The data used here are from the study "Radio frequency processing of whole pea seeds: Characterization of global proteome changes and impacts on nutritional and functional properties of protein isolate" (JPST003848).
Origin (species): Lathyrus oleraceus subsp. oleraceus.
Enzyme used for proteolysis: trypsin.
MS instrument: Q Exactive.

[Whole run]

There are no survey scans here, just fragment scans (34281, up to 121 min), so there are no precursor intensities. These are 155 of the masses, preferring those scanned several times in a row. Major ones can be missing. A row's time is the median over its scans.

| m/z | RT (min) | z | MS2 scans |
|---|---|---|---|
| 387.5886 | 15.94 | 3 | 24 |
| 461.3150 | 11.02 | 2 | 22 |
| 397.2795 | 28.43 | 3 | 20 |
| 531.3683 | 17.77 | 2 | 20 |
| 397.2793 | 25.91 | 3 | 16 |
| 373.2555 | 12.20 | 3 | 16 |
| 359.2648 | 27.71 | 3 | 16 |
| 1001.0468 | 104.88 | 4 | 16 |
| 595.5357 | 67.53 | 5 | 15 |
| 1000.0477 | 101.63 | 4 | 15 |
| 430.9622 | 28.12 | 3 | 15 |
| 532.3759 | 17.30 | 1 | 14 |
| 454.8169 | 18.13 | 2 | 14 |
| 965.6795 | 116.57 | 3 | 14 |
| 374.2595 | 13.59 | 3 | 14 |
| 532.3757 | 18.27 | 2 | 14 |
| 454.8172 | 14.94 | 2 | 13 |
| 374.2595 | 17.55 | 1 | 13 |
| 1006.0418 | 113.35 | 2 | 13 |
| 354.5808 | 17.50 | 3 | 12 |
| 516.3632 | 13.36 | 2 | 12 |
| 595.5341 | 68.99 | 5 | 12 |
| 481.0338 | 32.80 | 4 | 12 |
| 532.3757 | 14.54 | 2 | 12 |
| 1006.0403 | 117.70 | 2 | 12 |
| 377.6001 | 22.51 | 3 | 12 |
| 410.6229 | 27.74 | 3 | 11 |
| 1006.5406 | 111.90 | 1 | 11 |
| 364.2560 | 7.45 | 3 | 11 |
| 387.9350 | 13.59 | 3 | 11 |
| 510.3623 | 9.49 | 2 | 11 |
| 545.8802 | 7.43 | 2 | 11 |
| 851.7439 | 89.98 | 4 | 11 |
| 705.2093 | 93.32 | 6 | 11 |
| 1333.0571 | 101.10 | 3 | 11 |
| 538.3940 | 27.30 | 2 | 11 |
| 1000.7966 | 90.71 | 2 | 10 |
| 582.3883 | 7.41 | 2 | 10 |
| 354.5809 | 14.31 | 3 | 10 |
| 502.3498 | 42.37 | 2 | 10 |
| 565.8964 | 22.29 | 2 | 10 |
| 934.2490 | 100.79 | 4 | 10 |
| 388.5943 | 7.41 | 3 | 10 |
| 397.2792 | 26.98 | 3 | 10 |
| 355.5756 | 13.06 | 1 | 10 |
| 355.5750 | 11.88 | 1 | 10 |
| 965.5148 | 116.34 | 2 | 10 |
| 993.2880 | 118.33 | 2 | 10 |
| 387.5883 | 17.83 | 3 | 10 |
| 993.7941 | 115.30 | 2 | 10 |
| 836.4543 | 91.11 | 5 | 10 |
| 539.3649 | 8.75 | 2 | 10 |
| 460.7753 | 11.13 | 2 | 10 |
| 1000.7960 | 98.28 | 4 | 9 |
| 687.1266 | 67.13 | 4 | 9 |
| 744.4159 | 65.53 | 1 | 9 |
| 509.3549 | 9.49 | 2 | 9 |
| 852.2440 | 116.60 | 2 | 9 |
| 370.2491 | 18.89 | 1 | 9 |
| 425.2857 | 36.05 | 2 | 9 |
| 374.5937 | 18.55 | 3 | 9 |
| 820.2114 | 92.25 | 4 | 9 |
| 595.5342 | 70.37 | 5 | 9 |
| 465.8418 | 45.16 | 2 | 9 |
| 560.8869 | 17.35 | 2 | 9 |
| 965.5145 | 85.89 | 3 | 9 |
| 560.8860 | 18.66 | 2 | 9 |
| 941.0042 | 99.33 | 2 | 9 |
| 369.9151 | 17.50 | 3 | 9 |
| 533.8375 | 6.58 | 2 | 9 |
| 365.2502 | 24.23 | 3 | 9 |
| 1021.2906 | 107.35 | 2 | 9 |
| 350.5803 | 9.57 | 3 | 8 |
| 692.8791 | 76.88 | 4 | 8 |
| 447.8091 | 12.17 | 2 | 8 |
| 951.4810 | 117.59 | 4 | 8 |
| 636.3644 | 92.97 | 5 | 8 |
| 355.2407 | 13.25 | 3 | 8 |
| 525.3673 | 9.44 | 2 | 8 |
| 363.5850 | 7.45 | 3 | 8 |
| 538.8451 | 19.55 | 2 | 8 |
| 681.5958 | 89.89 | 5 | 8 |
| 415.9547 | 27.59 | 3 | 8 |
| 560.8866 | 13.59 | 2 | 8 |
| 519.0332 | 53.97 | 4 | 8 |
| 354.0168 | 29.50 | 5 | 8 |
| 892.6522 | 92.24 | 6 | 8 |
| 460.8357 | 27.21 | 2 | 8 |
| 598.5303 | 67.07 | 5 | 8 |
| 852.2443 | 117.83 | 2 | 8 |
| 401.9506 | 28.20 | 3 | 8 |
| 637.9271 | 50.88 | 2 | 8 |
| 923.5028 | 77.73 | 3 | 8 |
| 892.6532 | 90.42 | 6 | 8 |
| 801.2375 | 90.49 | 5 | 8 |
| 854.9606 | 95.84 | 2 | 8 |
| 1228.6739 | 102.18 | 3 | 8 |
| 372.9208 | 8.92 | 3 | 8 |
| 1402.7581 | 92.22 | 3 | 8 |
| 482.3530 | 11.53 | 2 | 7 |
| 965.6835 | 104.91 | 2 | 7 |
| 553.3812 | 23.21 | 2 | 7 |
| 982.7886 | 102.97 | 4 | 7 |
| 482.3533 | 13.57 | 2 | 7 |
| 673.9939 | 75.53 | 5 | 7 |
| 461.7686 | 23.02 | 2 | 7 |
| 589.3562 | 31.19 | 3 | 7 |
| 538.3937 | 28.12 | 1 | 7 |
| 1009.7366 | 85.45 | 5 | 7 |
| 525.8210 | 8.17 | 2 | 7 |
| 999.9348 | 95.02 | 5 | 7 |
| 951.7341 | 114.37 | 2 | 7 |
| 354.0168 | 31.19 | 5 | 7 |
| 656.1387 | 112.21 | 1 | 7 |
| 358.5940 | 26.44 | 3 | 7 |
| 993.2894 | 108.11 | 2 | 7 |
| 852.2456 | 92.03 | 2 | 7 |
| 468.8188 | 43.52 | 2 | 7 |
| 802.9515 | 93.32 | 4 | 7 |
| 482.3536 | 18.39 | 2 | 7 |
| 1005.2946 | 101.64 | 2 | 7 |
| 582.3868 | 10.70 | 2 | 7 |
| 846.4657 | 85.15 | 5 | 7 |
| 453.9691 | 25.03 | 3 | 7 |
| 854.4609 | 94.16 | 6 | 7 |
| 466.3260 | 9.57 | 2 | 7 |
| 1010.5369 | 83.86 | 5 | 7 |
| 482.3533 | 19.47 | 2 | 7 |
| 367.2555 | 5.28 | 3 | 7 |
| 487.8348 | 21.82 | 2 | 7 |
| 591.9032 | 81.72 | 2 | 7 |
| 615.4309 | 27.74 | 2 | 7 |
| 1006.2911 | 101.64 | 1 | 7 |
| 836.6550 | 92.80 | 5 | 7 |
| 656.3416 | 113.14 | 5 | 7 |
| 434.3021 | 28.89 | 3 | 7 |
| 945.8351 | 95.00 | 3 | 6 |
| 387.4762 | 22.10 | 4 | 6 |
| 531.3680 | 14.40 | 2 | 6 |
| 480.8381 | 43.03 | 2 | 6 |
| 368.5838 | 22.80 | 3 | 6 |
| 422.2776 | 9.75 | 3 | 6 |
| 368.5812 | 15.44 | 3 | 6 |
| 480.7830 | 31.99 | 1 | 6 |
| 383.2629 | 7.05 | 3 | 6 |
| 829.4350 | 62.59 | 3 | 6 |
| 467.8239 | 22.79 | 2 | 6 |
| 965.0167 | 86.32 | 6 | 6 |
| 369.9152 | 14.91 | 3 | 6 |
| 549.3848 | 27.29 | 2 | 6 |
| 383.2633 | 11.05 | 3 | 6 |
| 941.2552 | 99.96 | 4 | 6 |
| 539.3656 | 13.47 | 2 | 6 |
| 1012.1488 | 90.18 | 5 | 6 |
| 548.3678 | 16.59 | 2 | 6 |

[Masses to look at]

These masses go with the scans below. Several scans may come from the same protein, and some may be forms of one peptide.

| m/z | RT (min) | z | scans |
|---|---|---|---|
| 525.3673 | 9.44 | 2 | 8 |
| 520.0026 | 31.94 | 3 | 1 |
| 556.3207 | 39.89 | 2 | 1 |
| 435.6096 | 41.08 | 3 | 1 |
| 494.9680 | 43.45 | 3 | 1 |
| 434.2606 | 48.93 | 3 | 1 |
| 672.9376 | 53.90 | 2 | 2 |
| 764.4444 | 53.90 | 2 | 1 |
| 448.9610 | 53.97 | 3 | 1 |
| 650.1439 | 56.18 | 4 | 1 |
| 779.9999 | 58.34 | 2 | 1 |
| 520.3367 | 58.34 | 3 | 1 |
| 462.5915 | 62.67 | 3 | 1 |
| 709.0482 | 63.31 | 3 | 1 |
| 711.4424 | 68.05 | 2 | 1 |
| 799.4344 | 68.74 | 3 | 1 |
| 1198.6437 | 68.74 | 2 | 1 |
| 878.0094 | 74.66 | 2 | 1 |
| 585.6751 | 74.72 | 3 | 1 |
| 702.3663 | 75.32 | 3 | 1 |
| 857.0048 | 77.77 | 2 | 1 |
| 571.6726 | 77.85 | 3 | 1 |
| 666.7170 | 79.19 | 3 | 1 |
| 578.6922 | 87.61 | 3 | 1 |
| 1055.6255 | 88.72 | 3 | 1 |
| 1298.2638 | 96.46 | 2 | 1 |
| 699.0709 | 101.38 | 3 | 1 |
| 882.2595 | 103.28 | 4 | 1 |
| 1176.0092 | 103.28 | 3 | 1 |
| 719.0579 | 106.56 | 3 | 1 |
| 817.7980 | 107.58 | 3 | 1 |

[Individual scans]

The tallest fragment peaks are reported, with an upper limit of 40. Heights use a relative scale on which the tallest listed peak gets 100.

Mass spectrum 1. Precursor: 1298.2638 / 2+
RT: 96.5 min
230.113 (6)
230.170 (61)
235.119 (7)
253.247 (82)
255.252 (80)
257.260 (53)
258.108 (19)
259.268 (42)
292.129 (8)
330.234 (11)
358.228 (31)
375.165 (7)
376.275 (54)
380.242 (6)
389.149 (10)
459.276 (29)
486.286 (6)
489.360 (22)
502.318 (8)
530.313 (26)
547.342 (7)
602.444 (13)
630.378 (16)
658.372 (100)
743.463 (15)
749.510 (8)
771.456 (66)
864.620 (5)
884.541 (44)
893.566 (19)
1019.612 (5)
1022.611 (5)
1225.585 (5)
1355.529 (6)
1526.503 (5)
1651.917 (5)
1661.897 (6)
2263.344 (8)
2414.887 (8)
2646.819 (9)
Proposed peptides: {"[TMT6plex]-QTAQLIYQTALLESGFLLK[TMT6plex]": 0.99}
What each peak is: 658.372 b4, 771.456 b5, 230.170 whole tag, 376.275 y1, 884.541 b6, 358.228 b1, 459.276 b2, 530.313 b3, 489.360 y2, 893.566 y6, 630.378 a4, 743.463 a5, 602.444 y3, 330.234 a1, 292.129 internal YQ, 502.318 a3, 749.510 y4, 230.113 internal QT, 1022.611 y7

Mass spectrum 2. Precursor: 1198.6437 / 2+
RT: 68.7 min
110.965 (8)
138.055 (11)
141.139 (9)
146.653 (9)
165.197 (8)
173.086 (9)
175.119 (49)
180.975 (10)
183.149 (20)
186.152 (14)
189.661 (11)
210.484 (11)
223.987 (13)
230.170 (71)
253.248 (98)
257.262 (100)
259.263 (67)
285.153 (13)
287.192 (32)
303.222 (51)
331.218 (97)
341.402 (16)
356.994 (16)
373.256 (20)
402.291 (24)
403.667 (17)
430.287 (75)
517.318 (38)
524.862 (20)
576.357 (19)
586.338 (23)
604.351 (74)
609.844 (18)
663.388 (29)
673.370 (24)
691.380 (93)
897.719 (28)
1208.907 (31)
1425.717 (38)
Proposed peptides: {"[TMT6plex]-TVSSSPIASGQAFNIGNYVVR": 0.90}
What each peak is: 331.218 b1, 691.380 b5, 430.287 b2, 604.351 b4, 230.170 whole tag, 303.222 a1, 175.119 y1, 517.318 b3, 663.388 a5, 402.291 a2, 673.370 b5-H2O, 586.338 b4-H2O, 373.256 y3, 576.357 a4

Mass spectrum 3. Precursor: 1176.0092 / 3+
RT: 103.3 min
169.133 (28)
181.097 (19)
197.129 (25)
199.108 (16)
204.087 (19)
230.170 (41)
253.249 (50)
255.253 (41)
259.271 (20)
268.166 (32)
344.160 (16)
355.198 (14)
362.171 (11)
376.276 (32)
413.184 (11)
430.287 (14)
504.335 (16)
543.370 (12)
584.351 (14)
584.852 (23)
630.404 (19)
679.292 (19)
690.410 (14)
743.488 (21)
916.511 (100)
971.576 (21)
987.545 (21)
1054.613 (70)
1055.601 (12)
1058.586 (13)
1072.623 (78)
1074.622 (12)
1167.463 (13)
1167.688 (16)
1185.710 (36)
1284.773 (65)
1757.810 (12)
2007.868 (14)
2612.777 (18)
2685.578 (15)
Proposed peptides: {"[TMT6plex]-LSISLGGNTIVPVASELLPTYLAAPEWQK[TMT6plex]": 0.99}
What each peak is: 916.511 y5, 1072.623 b9, 1054.613 b9-H2O, 1284.773 b11, 230.170 whole tag, 1185.710 b10, 268.166 internal PVA, 376.276 y1, 169.133 internal VP-CO, 197.129 internal VP, 743.488 b5, 987.545 y6, 971.576 b8, 181.097 internal PT-H2O, 630.404 b4, 504.335 y2, 344.160 internal PTY-H2O, 1167.688 b10-H2O, 199.108 internal PT, 355.198 internal PVAS, 430.287 b2, 690.410 y3, 1058.586 y7, 543.370 b3, 1055.601 b9-NH3, 413.184 internal PEW, 362.171 internal PTY

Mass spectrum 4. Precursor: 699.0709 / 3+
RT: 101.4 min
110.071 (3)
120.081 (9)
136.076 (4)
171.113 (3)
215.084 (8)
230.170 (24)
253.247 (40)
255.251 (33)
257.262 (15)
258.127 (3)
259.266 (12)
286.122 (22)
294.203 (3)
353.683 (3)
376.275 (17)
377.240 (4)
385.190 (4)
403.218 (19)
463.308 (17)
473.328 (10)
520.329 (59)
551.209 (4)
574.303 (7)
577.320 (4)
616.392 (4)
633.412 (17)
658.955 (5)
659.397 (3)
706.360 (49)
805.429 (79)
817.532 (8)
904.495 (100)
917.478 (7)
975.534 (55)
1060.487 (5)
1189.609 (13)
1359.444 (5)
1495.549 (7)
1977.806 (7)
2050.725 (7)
Proposed peptides: {"[TMT6plex]-FEAEVVAMTAALLGSK[TMT6plex]": 0.99}
What each peak is: 904.495 b6, 805.429 b5, 520.329 y3, 975.534 b7, 706.360 b4, 230.170 whole tag, 633.412 y4, 376.275 y1, 463.308 y2, 1189.609 b9-H2O, 120.081 Imm-F, 817.532 y6, 377.240 b1, 616.392 y4-NH3, 577.320 b3, 171.113 internal VA

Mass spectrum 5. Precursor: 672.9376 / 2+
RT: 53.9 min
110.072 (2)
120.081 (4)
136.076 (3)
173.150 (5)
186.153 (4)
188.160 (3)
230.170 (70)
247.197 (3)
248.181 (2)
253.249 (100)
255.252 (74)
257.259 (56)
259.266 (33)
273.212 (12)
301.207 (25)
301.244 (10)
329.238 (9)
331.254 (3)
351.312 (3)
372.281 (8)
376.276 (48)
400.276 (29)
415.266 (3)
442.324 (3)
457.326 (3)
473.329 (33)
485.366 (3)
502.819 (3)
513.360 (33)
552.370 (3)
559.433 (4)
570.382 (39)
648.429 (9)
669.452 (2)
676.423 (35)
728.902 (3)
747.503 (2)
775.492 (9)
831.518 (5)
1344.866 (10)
Proposed peptides: {"[TMT6plex]-AVLYVPPK[TMT6plex]": 0.99}
What each peak is: 230.170 whole tag, 376.276 y1, 570.382 y3, 676.423 b4, 473.329 y2, 513.360 b3, 400.276 b2, 301.207 b1, 273.212 a1, 1344.866 prec, 775.492 b5, 648.429 a4, 372.281 a2, 552.370 y3-H2O, 485.366 a3, 136.076 Imm-Y, 669.452 y4

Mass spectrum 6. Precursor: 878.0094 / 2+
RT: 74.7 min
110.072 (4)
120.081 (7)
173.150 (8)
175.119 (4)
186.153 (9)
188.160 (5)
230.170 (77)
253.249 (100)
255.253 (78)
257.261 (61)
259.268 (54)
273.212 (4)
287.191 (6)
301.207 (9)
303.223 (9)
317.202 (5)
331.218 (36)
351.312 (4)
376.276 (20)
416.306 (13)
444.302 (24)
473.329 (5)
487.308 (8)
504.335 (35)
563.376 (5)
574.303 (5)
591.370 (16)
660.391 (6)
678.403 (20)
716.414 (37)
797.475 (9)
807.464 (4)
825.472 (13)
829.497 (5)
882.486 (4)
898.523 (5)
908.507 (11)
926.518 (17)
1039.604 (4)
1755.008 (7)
Proposed peptides: {"[TMT6plex]-TIFSFTLPDQK[TMT6plex]": 0.99}
What each peak is: 230.170 whole tag, 716.414 y4, 331.218 b1, 504.335 y2, 444.302 b2, 376.276 y1, 678.403 b4, 926.518 b6, 591.370 b3, 825.472 b5, 416.306 a2, 908.507 b6-H2O, 303.223 a1, 797.475 a5, 487.308 y2-NH3, 120.081 Imm-F, 1755.008 prec, 660.391 b4-H2O, 829.497 y5, 563.376 a3, 898.523 a6, 807.464 b5-H2O, 1039.604 b7

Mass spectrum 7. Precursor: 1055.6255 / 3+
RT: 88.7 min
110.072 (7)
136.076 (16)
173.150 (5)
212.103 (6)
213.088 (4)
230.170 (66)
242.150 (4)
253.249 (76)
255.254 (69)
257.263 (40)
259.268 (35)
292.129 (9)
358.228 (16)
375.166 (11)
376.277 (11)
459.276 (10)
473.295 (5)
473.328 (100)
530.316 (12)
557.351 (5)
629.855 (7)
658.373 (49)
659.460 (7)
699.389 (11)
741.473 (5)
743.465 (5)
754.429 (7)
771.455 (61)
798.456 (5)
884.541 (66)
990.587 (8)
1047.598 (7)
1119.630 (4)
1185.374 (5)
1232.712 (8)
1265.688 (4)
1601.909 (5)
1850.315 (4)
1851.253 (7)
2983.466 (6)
Relative to scan 1, this peptide measures about 569.34 Da heavier. The peaks in common include scan 1's b1, b2, b3, b4, b5, b6 and y1.
Proposed peptides: {"[TMT6plex]-QTAQLIYQTALLESGFLLK[TMT6plex]DPK[TMT6plex]": 0.90}
What each peak is: 473.328 y2, 230.170 whole tag, 884.541 b6, 771.455 b5, 658.373 b4, 136.076 Imm-Y, 358.228 b1, 530.316 b3, 376.277 y1, 459.276 b2, 292.129 internal YQ, 754.429 b5-NH3, 1047.598 b7, 473.295 internal K[TMT6plex]D, 743.465 a5, 213.088 internal DP, 242.150 internal QL

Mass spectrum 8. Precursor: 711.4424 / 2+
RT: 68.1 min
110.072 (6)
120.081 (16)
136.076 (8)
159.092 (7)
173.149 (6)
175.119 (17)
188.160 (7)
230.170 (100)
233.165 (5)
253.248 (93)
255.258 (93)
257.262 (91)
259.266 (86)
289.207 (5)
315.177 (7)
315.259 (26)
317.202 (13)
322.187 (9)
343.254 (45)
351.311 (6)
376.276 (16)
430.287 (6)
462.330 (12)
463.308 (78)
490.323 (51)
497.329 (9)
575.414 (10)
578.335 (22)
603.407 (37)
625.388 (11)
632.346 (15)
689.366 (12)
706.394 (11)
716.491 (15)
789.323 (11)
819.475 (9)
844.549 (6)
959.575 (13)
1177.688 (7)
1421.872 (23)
Proposed peptides: {"[TMT6plex]-LFESINLK[TMT6plex]": 0.70, "something unlisted": 0.30}
What each peak is: 230.170 whole tag, 490.323 b2, 343.254 b1, 603.407 y3, 315.259 a1, 1421.872 prec, 120.081 Imm-F, 376.276 y1, 716.491 y4, 462.330 a2, 706.394 b4, 819.475 b5

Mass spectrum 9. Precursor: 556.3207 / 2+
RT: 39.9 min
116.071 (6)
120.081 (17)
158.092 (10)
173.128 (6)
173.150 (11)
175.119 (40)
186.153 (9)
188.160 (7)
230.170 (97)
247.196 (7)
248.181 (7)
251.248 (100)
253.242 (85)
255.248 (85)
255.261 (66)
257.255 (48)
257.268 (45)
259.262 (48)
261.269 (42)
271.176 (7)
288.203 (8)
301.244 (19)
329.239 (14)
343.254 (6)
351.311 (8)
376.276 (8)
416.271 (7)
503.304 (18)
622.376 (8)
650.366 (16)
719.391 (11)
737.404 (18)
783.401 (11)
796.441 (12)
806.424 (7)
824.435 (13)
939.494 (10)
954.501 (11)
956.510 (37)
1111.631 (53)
Proposed peptides: {"[TMT6plex]-VSSFSSIR": 0.95}
What each peak is: 230.170 whole tag, 1111.631 prec, 175.119 y1, 301.244 a1, 737.404 b5, 503.304 b3, 120.081 Imm-F, 650.366 b4, 329.239 b1, 824.435 b6, 796.441 a6, 719.391 b5-H2O, 783.401 y7, 158.092 y1-NH3, 288.203 y2, 622.376 a4, 806.424 b6-H2O, 271.176 y2-NH3, 416.271 b2

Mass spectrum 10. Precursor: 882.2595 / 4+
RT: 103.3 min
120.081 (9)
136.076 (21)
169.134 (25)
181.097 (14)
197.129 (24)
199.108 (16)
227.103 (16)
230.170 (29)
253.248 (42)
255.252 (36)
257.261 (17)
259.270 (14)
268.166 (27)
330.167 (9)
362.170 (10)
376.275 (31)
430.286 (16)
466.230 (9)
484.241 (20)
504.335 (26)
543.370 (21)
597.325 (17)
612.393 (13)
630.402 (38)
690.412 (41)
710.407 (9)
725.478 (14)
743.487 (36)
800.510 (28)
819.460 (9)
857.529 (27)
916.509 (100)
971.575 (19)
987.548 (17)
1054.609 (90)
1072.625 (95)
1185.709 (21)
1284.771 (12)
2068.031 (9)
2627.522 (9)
The same neutral mass as scan 3, in a different charge state and at about the same time. Shared peaks include scan 3's b9, b10, b11, y1, y2, y3, y5 and y6.
Proposed peptides: {"[TMT6plex]-LSISLGGNTIVPVASELLPTYLAAPEWQK[TMT6plex]": 0.99}
What each peak is: 916.509 y5, 1072.625 b9, 1054.609 b9-H2O, 690.412 y3, 630.402 b4, 743.487 b5, 376.275 y1, 230.170 whole tag, 800.510 b6, 857.529 b7, 268.166 internal PVA, 504.335 y2, 169.134 internal VP-CO, 197.129 internal VP, 1185.709 b10, 543.370 b3, 136.076 Imm-Y, 484.241 internal PVASE, 971.575 b8, 597.325 internal PVASEL, 987.548 y6, 227.103 internal PE, 430.286 b2, 199.108 internal PT, 181.097 internal PT-H2O, 725.478 b5-H2O, 612.393 b4-H2O, 1284.771 b11, 362.170 internal PTY, 819.460 y4, 330.167 internal SEL

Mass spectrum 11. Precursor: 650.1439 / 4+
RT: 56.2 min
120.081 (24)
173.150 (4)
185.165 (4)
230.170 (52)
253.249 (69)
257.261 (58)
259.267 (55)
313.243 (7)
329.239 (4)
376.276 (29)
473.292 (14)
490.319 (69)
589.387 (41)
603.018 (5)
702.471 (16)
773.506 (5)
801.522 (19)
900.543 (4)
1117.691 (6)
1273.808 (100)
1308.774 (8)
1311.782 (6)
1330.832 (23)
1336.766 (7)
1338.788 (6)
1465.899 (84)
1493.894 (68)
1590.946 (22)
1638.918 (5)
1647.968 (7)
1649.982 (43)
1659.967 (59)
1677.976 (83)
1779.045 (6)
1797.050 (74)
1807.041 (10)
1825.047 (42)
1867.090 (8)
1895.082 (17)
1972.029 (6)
Proposed peptides: {"[TMT6plex]-VK[TMT6plex]DK[TMT6plex]DGYPSFALVNK[TMT6plex]": 0.99}
What each peak is: 1273.808 b5, 1465.899 a7, 1677.976 b9, 1797.050 a10, 490.319 y2, 1493.894 b7, 1659.967 b9-H2O, 230.170 whole tag, 1649.982 a9, 1825.047 b10, 589.387 y3, 376.276 y1, 120.081 Imm-F, 1330.832 b6, 1590.946 b8, 801.522 b3, 702.471 y4, 473.292 y2-NH3, 1807.041 b10-H2O, 773.506 y5, 329.239 b1

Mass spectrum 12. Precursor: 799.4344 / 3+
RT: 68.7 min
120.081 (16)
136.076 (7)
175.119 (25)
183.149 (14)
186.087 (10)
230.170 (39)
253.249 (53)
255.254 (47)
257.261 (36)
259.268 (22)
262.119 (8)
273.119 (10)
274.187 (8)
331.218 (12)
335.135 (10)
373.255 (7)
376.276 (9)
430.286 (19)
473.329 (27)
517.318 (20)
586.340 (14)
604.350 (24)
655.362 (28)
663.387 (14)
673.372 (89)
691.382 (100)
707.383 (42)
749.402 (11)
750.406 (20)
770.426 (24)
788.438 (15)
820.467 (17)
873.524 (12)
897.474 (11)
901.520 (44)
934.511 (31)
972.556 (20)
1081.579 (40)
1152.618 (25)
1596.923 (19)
The same neutral mass as scan 2, at another charge and at about the same time. The peaks in common include that scan's b1, b2, b3, b4, b5, y1 and y3.
Proposed peptides: {"[TMT6plex]-TVSSSPIASGQAFNIGNYVVR": 0.99}
What each peak is: 691.382 b5, 673.372 b5-H2O, 901.520 b7, 707.383 y6, 1081.579 y9, 230.170 whole tag, 934.511 y8, 175.119 y1, 1152.618 y10, 770.426 b6-H2O, 604.350 b4, 972.556 b8, 517.318 b3, 430.286 b2, 820.467 y7, 120.081 Imm-F, 788.438 b6, 586.340 b4-H2O, 663.387 a5, 331.218 b1, 873.524 a7, 335.135 internal GNY, 273.119 internal SGQ, 186.087 internal GQ, 274.187 y2, 262.119 internal FN, 136.076 Imm-Y, 373.255 y3

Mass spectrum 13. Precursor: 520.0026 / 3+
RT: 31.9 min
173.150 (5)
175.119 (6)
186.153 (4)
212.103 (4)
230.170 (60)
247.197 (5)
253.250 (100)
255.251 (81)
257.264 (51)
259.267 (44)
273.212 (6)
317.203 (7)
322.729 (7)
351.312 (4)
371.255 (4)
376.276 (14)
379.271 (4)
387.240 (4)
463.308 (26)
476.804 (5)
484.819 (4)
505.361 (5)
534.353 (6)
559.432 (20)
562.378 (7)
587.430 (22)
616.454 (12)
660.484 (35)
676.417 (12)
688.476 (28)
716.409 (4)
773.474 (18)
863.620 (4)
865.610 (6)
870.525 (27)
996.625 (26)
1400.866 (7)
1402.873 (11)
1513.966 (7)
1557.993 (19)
Proposed peptides: {"[TMT6plex]-K[TMT6plex]TPPNVSK[TMT6plex]": 0.99}
What each peak is: 230.170 whole tag, 660.484 a2, 688.476 b2, 870.525 y6, 463.308 y2, 996.625 b5, 587.430 b1, 559.432 a1, 1557.993 prec, 773.474 y5, 376.276 y1, 676.417 y4, 562.378 y3, 387.240 y5++

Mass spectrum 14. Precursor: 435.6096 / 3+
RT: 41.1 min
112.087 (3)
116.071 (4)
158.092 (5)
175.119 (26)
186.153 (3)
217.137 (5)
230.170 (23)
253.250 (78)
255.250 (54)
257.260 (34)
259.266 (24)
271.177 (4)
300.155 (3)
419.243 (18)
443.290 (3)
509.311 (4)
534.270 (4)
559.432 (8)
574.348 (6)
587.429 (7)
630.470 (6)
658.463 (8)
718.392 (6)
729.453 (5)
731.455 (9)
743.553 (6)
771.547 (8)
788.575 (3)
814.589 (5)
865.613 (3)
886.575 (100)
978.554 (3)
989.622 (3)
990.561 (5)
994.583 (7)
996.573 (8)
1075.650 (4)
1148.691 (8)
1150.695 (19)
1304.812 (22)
Proposed peptides: {"[TMT6plex]-K[TMT6plex]ALDMIR": 0.99}
What each peak is: 886.575 b4, 175.119 y1, 230.170 whole tag, 1304.812 prec, 419.243 y3, 559.432 a1, 771.547 b3, 658.463 b2, 587.429 b1, 718.392 y6, 630.470 a2, 743.553 a3, 158.092 y1-NH3, 271.177 y2-NH3, 509.311 b5++, 534.270 y4, 112.087 Imm-R-NH3, 300.155 internal ALD

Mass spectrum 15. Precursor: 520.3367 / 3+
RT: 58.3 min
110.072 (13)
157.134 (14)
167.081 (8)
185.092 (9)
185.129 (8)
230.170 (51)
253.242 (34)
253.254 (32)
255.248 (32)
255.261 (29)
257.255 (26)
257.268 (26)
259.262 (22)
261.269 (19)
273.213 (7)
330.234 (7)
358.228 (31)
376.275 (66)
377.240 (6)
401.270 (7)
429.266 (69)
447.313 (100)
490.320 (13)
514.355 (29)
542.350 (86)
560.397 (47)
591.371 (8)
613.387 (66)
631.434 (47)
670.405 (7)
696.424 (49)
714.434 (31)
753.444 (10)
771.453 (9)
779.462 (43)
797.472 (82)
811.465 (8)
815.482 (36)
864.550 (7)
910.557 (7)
Proposed peptides: {"[TMT6plex]-QAIATTIALAK[TMT6plex]": 0.99}
What each peak is: 447.313 y2, 542.350 b3, 797.472 b6-H2O, 429.266 b2, 613.387 b4, 376.275 y1, 230.170 whole tag, 696.424 b5-H2O, 560.397 y3, 631.434 y4, 815.482 b6, 714.434 b5, 358.228 b1, 514.355 a3, 157.134 internal AI-CO, 185.129 internal AI, 910.557 b7-H2O, 330.234 a1, 401.270 a2

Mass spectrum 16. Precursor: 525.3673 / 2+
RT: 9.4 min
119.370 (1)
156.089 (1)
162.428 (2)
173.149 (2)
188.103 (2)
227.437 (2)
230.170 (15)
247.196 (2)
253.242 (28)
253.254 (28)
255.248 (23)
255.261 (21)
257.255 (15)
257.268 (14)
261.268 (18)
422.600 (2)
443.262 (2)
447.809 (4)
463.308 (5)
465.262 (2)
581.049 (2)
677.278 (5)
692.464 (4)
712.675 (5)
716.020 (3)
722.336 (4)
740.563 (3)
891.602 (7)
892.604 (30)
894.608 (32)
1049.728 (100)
Proposed peptides: no peptide assigned

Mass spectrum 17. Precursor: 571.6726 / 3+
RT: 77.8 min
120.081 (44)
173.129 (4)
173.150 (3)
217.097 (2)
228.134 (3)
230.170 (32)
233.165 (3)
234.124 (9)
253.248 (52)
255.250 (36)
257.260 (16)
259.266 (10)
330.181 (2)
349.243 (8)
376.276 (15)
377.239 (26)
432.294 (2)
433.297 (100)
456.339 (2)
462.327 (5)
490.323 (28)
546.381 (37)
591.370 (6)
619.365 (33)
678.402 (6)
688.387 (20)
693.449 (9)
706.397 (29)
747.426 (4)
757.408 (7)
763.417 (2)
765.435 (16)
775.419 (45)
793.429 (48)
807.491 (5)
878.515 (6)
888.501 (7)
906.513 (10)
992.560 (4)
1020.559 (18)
Proposed peptides: {"[TMT6plex]-FLESSINFLGK[TMT6plex]": 0.99}
What each peak is: 433.297 y2, 793.429 b5, 775.419 b5-H2O, 120.081 Imm-F, 546.381 y3, 619.365 b3, 230.170 whole tag, 706.397 b4, 490.323 b2, 377.239 b1, 688.387 b4-H2O, 1020.559 b7, 765.435 a5, 376.276 y1, 906.513 b6, 693.449 y4, 349.243 a1, 888.501 b6-H2O, 678.402 a4, 878.515 a6, 591.370 a3, 807.491 y5, 462.327 a2, 992.560 a7, 228.134 internal IN

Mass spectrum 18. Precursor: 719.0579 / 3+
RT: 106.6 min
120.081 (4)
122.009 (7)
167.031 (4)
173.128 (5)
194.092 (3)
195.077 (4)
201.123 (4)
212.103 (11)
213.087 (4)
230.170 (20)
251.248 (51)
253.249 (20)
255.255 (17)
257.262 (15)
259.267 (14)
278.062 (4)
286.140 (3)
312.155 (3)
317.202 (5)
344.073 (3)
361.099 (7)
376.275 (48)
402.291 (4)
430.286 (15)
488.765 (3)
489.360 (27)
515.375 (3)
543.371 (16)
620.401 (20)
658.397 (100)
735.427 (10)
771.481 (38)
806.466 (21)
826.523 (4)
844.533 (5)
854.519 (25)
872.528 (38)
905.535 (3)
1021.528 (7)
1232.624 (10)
Proposed peptides: {"[+229.1629]-SLLDLTC[+45.9877]QTVADMIK[+229.1629]": 0.90}
What each peak is: 658.397 b4, 376.275 y1, 872.528 b6, 771.481 b5, 489.360 y2, 854.519 b6-H2O, 806.466 y5, 230.170 whole tag, 620.401 y3, 543.371 b3, 430.286 b2, 735.427 y4, 1232.624 b9-H2O, 1021.528 b7, 173.128 internal TV-CO, 844.533 a6, 317.202 b1, 201.123 internal TV, 278.062 internal C[+45.9877]Q, 402.291 a2, 905.535 y6, 286.140 internal VAD, 515.375 a3

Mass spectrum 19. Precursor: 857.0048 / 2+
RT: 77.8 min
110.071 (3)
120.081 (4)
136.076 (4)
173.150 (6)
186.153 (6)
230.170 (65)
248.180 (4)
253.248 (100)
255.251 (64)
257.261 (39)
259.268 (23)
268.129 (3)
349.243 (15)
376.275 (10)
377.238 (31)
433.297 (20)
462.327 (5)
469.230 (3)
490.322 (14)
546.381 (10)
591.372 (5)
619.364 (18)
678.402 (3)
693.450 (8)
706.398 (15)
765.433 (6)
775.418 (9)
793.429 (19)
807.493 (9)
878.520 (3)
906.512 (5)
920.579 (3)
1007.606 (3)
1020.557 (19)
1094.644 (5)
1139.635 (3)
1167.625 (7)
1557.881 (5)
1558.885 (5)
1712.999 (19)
Same neutral mass as scan 17, at another charge and at about the same time. The peaks in common include that scan's b5, b6, b7, y1, y2, y3, y4 and y5.
Proposed peptides: {"[TMT6plex]-FLESSINFLGK[TMT6plex]": 0.99}
What each peak is: 230.170 whole tag, 377.238 b1, 433.297 y2, 1020.557 b7, 1712.999 prec, 793.429 b5, 619.364 b3, 349.243 a1, 706.398 b4, 490.322 b2, 546.381 y3, 376.275 y1, 807.493 y5, 775.418 b5-H2O, 693.450 y4, 1167.625 b8, 765.433 a5, 591.372 a3, 906.512 b6, 462.327 a2, 1094.644 y8, 120.081 Imm-F, 878.520 a6, 678.402 a4, 1007.606 y7, 920.579 y6, 1139.635 a8

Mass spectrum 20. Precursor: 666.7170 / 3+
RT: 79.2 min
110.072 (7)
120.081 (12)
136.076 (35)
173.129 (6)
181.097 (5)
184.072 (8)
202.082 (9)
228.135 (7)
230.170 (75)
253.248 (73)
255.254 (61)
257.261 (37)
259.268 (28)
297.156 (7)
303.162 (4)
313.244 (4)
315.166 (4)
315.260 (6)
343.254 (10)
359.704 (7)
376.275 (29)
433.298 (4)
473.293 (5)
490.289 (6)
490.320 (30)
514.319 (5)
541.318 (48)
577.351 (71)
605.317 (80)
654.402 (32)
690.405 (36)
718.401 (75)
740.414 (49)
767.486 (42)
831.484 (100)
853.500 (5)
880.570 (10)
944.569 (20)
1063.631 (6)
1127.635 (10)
Proposed peptides: {"[TMT6plex]-LM[Oxidation]DILINSLYSNK[TMT6plex]": 0.99}
What each peak is: 831.484 b5, 605.317 b3, 718.401 b4, 230.170 whole tag, 577.351 y3, 740.414 y4, 541.318 b3-CH4SO, 767.486 b5-CH4SO, 690.405 a4, 136.076 Imm-Y, 654.402 b4-CH4SO, 490.320 y2, 376.275 y1, 944.569 b6, 343.254 b1, 1127.635 b8-H2O, 880.570 b6-CH4SO, 202.082 internal NS, 184.072 internal NS-H2O, 297.156 internal INS-H2O, 228.135 internal IN, 315.260 a1, 490.289 b2, 853.500 y5, 473.293 y2-NH3, 315.166 internal INS

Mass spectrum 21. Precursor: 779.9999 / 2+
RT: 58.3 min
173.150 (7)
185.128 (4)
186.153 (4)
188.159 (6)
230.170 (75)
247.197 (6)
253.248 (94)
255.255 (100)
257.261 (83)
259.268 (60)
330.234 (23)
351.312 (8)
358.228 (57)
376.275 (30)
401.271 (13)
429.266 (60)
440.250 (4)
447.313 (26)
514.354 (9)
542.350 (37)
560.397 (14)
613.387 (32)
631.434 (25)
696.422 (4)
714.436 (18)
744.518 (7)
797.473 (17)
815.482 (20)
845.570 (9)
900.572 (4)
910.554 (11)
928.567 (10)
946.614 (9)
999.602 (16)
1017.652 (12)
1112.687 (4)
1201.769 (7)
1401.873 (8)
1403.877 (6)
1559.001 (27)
The same neutral mass as scan 15, at another charge and at about the same time. Shared peaks include scan 15's b3, b4, b5, b6, y1, y2, y3 and y4.
Proposed peptides: {"[TMT6plex]-QAIATTIALAK[TMT6plex]": 0.99}
What each peak is: 230.170 whole tag, 429.266 b2, 358.228 b1, 542.350 b3, 613.387 b4, 376.275 y1, 1559.001 prec, 447.313 y2, 631.434 y4, 330.234 a1, 815.482 b6, 714.436 b5, 797.473 b6-H2O, 999.602 b8, 560.397 y3, 401.271 a2, 1017.652 y8, 910.554 b7-H2O, 928.567 b7, 514.354 a3, 845.570 y6, 946.614 y7, 1201.769 y10, 744.518 y5, 696.422 b5-H2O, 900.572 a7, 185.128 internal AI, 1112.687 b9

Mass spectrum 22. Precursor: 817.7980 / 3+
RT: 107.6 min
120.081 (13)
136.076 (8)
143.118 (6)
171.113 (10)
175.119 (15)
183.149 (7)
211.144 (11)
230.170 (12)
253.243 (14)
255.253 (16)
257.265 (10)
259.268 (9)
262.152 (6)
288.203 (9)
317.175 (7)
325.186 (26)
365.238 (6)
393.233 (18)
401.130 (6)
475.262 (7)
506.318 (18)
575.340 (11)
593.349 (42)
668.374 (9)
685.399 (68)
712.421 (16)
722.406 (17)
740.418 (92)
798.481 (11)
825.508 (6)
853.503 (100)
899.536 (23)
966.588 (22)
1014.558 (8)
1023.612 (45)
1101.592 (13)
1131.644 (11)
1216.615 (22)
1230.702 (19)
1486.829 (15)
Proposed peptides: {"[TMT6plex]-YLSFLIGLVDSDTLPLNVSR": 0.99}
What each peak is: 853.503 b5, 740.418 b4, 685.399 y6, 1023.612 b7, 593.349 b3, 325.186 internal PLN, 899.536 y8, 1216.615 y11, 966.588 b6, 506.318 b2, 393.233 b1, 722.406 b4-H2O, 712.421 a4, 175.119 y1, 1101.592 y10, 120.081 Imm-F, 230.170 whole tag, 575.340 b3-H2O, 798.481 y7, 211.144 internal LP, 171.113 internal IG, 668.374 y6-NH3, 136.076 Imm-Y, 1014.558 y9, 183.149 internal LP-CO, 475.262 y4, 143.118 internal IG-CO, 365.238 a1, 262.152 y2, 825.508 a5

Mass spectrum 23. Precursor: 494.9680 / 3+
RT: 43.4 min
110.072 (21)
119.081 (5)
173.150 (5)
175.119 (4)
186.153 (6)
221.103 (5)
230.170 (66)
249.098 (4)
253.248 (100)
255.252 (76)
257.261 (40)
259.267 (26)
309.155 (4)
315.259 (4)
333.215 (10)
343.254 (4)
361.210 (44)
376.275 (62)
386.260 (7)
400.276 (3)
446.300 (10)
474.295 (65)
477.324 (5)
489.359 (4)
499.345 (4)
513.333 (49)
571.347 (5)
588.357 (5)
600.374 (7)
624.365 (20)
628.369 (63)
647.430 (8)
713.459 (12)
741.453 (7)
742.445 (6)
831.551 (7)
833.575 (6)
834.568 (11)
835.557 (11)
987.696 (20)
Proposed peptides: {"[TMT6plex]-MLPGITQHK[TMT6plex]": 0.99}
What each peak is: 230.170 whole tag, 474.295 b2, 628.369 b4, 376.275 y1, 513.333 y2, 361.210 b1, 110.072 Imm-H, 624.365 y3-NH3, 713.459 a5, 333.215 a1, 446.300 a2, 600.374 a4, 741.453 b5, 742.445 y4, 571.347 b3

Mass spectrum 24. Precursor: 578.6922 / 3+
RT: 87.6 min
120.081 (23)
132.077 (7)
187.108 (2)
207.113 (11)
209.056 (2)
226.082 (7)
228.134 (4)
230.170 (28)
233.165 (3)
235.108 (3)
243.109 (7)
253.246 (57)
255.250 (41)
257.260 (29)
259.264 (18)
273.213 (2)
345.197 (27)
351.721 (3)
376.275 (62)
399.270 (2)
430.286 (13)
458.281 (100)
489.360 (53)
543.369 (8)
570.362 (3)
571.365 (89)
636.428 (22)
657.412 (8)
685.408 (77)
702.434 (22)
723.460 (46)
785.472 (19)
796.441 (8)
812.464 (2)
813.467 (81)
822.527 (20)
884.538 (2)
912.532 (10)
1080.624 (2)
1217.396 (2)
Proposed peptides: unassigned

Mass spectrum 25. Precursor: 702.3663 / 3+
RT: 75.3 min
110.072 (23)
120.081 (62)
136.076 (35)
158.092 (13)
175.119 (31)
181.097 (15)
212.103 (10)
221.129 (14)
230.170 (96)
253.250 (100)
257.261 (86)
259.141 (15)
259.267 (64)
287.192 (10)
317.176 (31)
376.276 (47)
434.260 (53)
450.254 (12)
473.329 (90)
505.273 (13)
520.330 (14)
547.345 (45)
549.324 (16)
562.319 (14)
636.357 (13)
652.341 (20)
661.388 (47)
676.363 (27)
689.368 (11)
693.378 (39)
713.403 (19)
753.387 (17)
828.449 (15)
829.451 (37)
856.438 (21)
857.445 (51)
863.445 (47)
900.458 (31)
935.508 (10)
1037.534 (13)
Proposed peptides: {"[TMT6plex]-GFLNSDQTLFTFTQTR": 0.99}
What each peak is: 230.170 whole tag, 120.081 Imm-F, 434.260 b2, 661.388 b4, 863.445 b6, 547.345 b3, 175.119 y1, 900.458 y7, 652.341 y5, 753.387 y6, 259.141 y2-NH3, 505.273 y4, 158.092 y1-NH3, 287.192 b1
Probable second peptide in the scan: [TMT6plex]-YGVSGYPTIQWFPK[TMT6plex] (3+), giving 376.276 y1, 450.254 b2, 473.329 y2, 549.324 b3, 636.357 b4, 693.378 b5, 856.438 b6

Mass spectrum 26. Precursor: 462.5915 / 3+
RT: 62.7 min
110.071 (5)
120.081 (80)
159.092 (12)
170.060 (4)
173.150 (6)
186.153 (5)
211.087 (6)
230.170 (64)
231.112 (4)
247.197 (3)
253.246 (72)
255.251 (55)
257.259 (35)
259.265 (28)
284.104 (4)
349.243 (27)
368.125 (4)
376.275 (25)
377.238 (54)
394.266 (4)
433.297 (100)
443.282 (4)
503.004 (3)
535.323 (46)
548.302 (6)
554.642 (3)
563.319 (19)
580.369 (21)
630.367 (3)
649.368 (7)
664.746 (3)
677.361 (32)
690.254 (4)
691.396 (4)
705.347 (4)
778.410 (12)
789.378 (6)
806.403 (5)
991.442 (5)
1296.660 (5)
Proposed peptides: {"[TMT6plex]-FWNEFGK[TMT6plex]": 0.99}
What each peak is: 433.297 y2, 120.081 Imm-F, 230.170 whole tag, 377.238 b1, 535.323 a2, 677.361 b3, 349.243 a1, 376.275 y1, 580.369 y3, 563.319 b2, 159.092 Imm-W, 778.410 a4, 649.368 a3, 789.378 b4-NH3, 806.403 b4, 691.396 y4-H2O

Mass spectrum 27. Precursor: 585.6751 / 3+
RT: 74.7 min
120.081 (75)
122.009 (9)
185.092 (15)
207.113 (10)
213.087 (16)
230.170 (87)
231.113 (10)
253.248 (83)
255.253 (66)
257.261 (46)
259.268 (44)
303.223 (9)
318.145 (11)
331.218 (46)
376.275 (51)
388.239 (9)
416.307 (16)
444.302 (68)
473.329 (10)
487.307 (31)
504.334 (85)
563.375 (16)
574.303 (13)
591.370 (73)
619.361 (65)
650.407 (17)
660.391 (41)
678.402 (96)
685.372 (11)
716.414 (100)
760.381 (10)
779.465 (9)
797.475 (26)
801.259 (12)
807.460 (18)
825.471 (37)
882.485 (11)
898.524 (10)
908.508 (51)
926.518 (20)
Same neutral mass as scan 6, at another charge and at about the same time. Shared peaks include scan 6's b2, b3, b4, b5, b6, y1, y2 and y4.
Proposed peptides: {"[TMT6plex]-TIFSFTLPDQK[TMT6plex]": 0.99}
What each peak is: 716.414 y4, 678.402 b4, 230.170 whole tag, 504.334 y2, 120.081 Imm-F, 591.370 b3, 444.302 b2, 619.361 y3, 376.275 y1, 908.508 b6-H2O, 331.218 b1, 660.391 b4-H2O, 825.471 b5, 487.307 y2-NH3, 797.475 a5, 926.518 b6, 807.460 b5-H2O, 650.407 a4, 213.087 internal PD, 563.375 a3, 416.307 a2, 185.092 internal PD-CO, 898.524 a6, 303.223 a1

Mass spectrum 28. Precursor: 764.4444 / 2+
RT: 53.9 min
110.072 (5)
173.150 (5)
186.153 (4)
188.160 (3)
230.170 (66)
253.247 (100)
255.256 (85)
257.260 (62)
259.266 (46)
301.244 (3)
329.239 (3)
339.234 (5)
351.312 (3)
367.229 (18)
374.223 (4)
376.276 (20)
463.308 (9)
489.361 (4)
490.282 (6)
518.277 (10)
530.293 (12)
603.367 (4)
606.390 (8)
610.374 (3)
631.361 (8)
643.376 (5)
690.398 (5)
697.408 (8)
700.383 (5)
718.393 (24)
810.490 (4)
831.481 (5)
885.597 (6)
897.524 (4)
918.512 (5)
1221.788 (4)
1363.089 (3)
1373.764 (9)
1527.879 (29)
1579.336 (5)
Proposed peptides: {"[TMT6plex]-GSGSLSISFSK[TMT6plex]": 0.99}
What each peak is: 230.170 whole tag, 1527.879 prec, 718.393 b6, 376.276 y1, 518.277 b4, 463.308 y2, 631.361 b5, 697.408 y4, 490.282 a4, 831.481 b7, 690.398 a6, 700.383 b6-H2O, 918.512 b8, 810.490 y5, 603.367 a5, 374.223 b2, 897.524 y6, 610.374 y3

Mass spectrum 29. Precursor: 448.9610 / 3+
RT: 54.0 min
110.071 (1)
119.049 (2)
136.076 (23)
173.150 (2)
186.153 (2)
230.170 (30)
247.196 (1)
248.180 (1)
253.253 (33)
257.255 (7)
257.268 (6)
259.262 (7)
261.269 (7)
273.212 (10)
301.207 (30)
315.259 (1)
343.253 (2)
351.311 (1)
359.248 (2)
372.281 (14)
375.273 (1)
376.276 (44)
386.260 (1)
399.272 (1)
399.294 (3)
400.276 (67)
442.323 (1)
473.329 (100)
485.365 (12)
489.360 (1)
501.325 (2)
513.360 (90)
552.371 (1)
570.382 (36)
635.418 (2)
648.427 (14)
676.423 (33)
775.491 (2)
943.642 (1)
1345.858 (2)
The same neutral mass as scan 5, at another charge and at about the same time. Recurring here: that scan's b1, b2, b3, b4, b5, y1, y2 and y3.
Proposed peptides: {"[TMT6plex]-AVLYVPPK[TMT6plex]": 0.99}
What each peak is: 473.329 y2, 513.360 b3, 400.276 b2, 376.276 y1, 570.382 y3, 676.423 b4, 230.170 whole tag, 301.207 b1, 136.076 Imm-Y, 372.281 a2, 648.427 a4, 485.365 a3, 273.212 a1, 775.491 b5, 359.248 y1-NH3, 552.371 y3-H2O

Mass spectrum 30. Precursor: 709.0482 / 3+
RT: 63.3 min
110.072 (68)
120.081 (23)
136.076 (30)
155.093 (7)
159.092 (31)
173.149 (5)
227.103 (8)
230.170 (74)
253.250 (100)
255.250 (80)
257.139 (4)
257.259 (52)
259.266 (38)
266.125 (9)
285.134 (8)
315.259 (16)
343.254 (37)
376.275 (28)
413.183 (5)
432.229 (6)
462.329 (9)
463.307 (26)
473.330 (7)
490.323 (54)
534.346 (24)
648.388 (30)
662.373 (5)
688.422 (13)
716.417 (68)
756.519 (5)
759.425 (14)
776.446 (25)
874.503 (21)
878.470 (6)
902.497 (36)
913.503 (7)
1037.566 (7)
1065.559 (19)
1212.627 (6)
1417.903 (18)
Proposed peptides: {"[TMT6plex]-LFPEWYFHQNASK[TMT6plex]": 0.99}
What each peak is: 230.170 whole tag, 110.072 Imm-H, 716.417 b4, 490.323 b2, 343.254 b1, 902.497 b5, 159.092 Imm-W, 136.076 Imm-Y, 648.388 y4, 376.275 y1, 463.307 y2, 776.446 y5, 534.346 y3, 120.081 Imm-F, 874.503 a5, 1065.559 b6, 315.259 a1, 759.425 y5-NH3, 688.422 a4, 462.329 a2, 266.125 internal HQ, 227.103 internal PE, 285.134 internal FH, 913.503 y6, 1037.566 a6, 1212.627 b7, 413.183 internal PEW, 257.139 internal FH-CO

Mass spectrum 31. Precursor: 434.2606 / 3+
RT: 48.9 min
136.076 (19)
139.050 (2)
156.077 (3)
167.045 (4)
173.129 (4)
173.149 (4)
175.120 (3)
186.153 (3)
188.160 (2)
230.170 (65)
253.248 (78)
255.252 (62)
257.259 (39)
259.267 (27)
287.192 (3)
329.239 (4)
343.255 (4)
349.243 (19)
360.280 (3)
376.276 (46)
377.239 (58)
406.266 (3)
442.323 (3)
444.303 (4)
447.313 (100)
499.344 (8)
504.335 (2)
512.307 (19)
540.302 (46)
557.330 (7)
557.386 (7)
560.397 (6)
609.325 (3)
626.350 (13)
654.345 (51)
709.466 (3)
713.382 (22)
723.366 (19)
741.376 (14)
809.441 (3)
Proposed peptides: {"[TMT6plex]-FYNSLAK[TMT6plex]": 0.99}
What each peak is: 447.313 y2, 230.170 whole tag, 377.239 b1, 654.345 b3, 540.302 b2, 376.276 y1, 713.382 a4, 512.307 a2, 349.243 a1, 723.366 b4-H2O, 136.076 Imm-Y, 741.376 b4, 626.350 a3, 560.397 y3

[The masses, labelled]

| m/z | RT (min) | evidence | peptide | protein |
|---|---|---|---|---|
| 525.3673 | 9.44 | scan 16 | unknown | - |
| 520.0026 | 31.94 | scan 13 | [TMT6plex]-K[TMT6plex]TPPNVSK[TMT6plex] | TIC55 |
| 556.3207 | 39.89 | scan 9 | [TMT6plex]-VSSFSSIR | Cytochrome P450 (A0A9D4VZN5) |
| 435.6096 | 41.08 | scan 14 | [TMT6plex]-K[TMT6plex]ALDMIR | Endoplasmin homolog (A0A9D4VYL1) |
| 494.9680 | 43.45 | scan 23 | [TMT6plex]-MLPGITQHK[TMT6plex] | Cytochrome P450 (A0A9D4VZN5) |
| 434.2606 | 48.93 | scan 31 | [TMT6plex]-FYNSLAK[TMT6plex] | Endoplasmin homolog (A0A9D4VYL1) |
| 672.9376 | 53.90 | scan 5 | [TMT6plex]-AVLYVPPK[TMT6plex] | Endoplasmin homolog (A0A9D4VYL1) |
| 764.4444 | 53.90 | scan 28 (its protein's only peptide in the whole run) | [TMT6plex]-GSGSLSISFSK[TMT6plex] | Chalcone-flavonone isomerase family protein (A0A9D5ABK6) (rests on one peptide) |
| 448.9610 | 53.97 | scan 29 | [TMT6plex]-AVLYVPPK[TMT6plex] | Endoplasmin homolog (A0A9D4VYL1) |
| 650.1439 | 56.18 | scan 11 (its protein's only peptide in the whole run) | [TMT6plex]-VK[TMT6plex]DK[TMT6plex]DGYPSFALVNK[TMT6plex] | Uncharacterized protein (A0A9D4XZJ5) (rests on one peptide) |
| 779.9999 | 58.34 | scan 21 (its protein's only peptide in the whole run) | [TMT6plex]-QAIATTIALAK[TMT6plex] | Universal stress protein (A0A9D4XHF0) (rests on one peptide) |
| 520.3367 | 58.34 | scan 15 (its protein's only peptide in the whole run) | [TMT6plex]-QAIATTIALAK[TMT6plex] | Universal stress protein (A0A9D4XHF0) (rests on one peptide) |
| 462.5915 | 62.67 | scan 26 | [TMT6plex]-FWNEFGK[TMT6plex] | Endoplasmin homolog (A0A9D4VYL1) |
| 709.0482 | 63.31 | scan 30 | [TMT6plex]-LFPEWYFHQNASK[TMT6plex] | TIC55 |
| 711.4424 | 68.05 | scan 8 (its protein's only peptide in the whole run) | [TMT6plex]-LFESINLK[TMT6plex] (uncertain) | non-specific serine/threonine protein kinase (A0A9D4W4F3), if the peptide is right (rests on one peptide) |
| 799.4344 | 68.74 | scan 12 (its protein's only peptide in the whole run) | [TMT6plex]-TVSSSPIASGQAFNIGNYVVR | Peptidase A1 domain-containing protein (A0A9D4WME7) (rests on one peptide) |
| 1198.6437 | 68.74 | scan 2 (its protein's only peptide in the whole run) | [TMT6plex]-TVSSSPIASGQAFNIGNYVVR | Peptidase A1 domain-containing protein (A0A9D4WME7) (rests on one peptide) |
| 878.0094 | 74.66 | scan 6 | [TMT6plex]-TIFSFTLPDQK[TMT6plex] | Uncharacterized protein (A0A9D4XIS5) |
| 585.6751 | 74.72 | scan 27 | [TMT6plex]-TIFSFTLPDQK[TMT6plex] | Uncharacterized protein (A0A9D4XIS5) |
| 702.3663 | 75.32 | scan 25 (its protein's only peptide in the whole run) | [TMT6plex]-GFLNSDQTLFTFTQTR | Peroxidase (A0A9D4VX63) (rests on one peptide) |
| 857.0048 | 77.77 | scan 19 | [TMT6plex]-FLESSINFLGK[TMT6plex] | Cytochrome P450 (A0A9D4VZN5) |
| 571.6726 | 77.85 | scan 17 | [TMT6plex]-FLESSINFLGK[TMT6plex] | Cytochrome P450 (A0A9D4VZN5) |
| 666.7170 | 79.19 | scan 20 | [TMT6plex]-LM[Oxidation]DILINSLYSNK[TMT6plex] | Endoplasmin homolog (A0A9D4VYL1) |
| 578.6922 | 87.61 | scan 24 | unknown | - |
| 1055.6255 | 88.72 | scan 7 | [TMT6plex]-QTAQLIYQTALLESGFLLK[TMT6plex]DPK[TMT6plex] | Endoplasmin homolog (A0A9D4VYL1) |
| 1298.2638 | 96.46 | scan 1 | [TMT6plex]-QTAQLIYQTALLESGFLLK[TMT6plex] | Endoplasmin homolog (A0A9D4VYL1) |
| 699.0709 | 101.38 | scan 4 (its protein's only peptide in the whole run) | [TMT6plex]-FEAEVVAMTAALLGSK[TMT6plex] | Sphingosine-1-phosphate lyase (A0A9D5B6B3) (rests on one peptide) |
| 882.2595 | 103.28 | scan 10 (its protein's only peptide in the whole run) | [TMT6plex]-LSISLGGNTIVPVASELLPTYLAAPEWQK[TMT6plex] | TOG domain-containing protein (A0A9D4XZF7) (rests on one peptide) |
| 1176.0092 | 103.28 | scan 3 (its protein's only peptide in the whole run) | [TMT6plex]-LSISLGGNTIVPVASELLPTYLAAPEWQK[TMT6plex] | TOG domain-containing protein (A0A9D4XZF7) (rests on one peptide) |
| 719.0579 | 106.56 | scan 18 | [+229.1629]-SLLDLTC[+45.9877]QTVADMIK[+229.1629] | SKP1-like protein (A0A9D4YHQ6) |
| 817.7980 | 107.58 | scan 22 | [TMT6plex]-YLSFLIGLVDSDTLPLNVSR | Endoplasmin homolog (A0A9D4VYL1) |

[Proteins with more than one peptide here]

- Scans 1, 5, 7, 14, 20, 22, 26, 29 and 31: 8 peptides of Endoplasmin homolog (KIW84_060072, A0A9D4VYL1). These scans cover residues 90-102, 366-372, 395-402, 439-458, 477-483, 516-522 and 737-758 of its 817 residues.
- Scans 9, 17, 19 and 23: 3 peptides of Cytochrome P450 (KIW84_076391, A0A9D4VZN5). These scans cover residues 137-144, 413-423 and 475-483 of its 493 residues.
- Scans 13 and 30: 2 peptides of Protein TIC 55, chloroplastic (TIC55, O49931). These scans cover residues 213-220 and 360-372 of its 553 residues.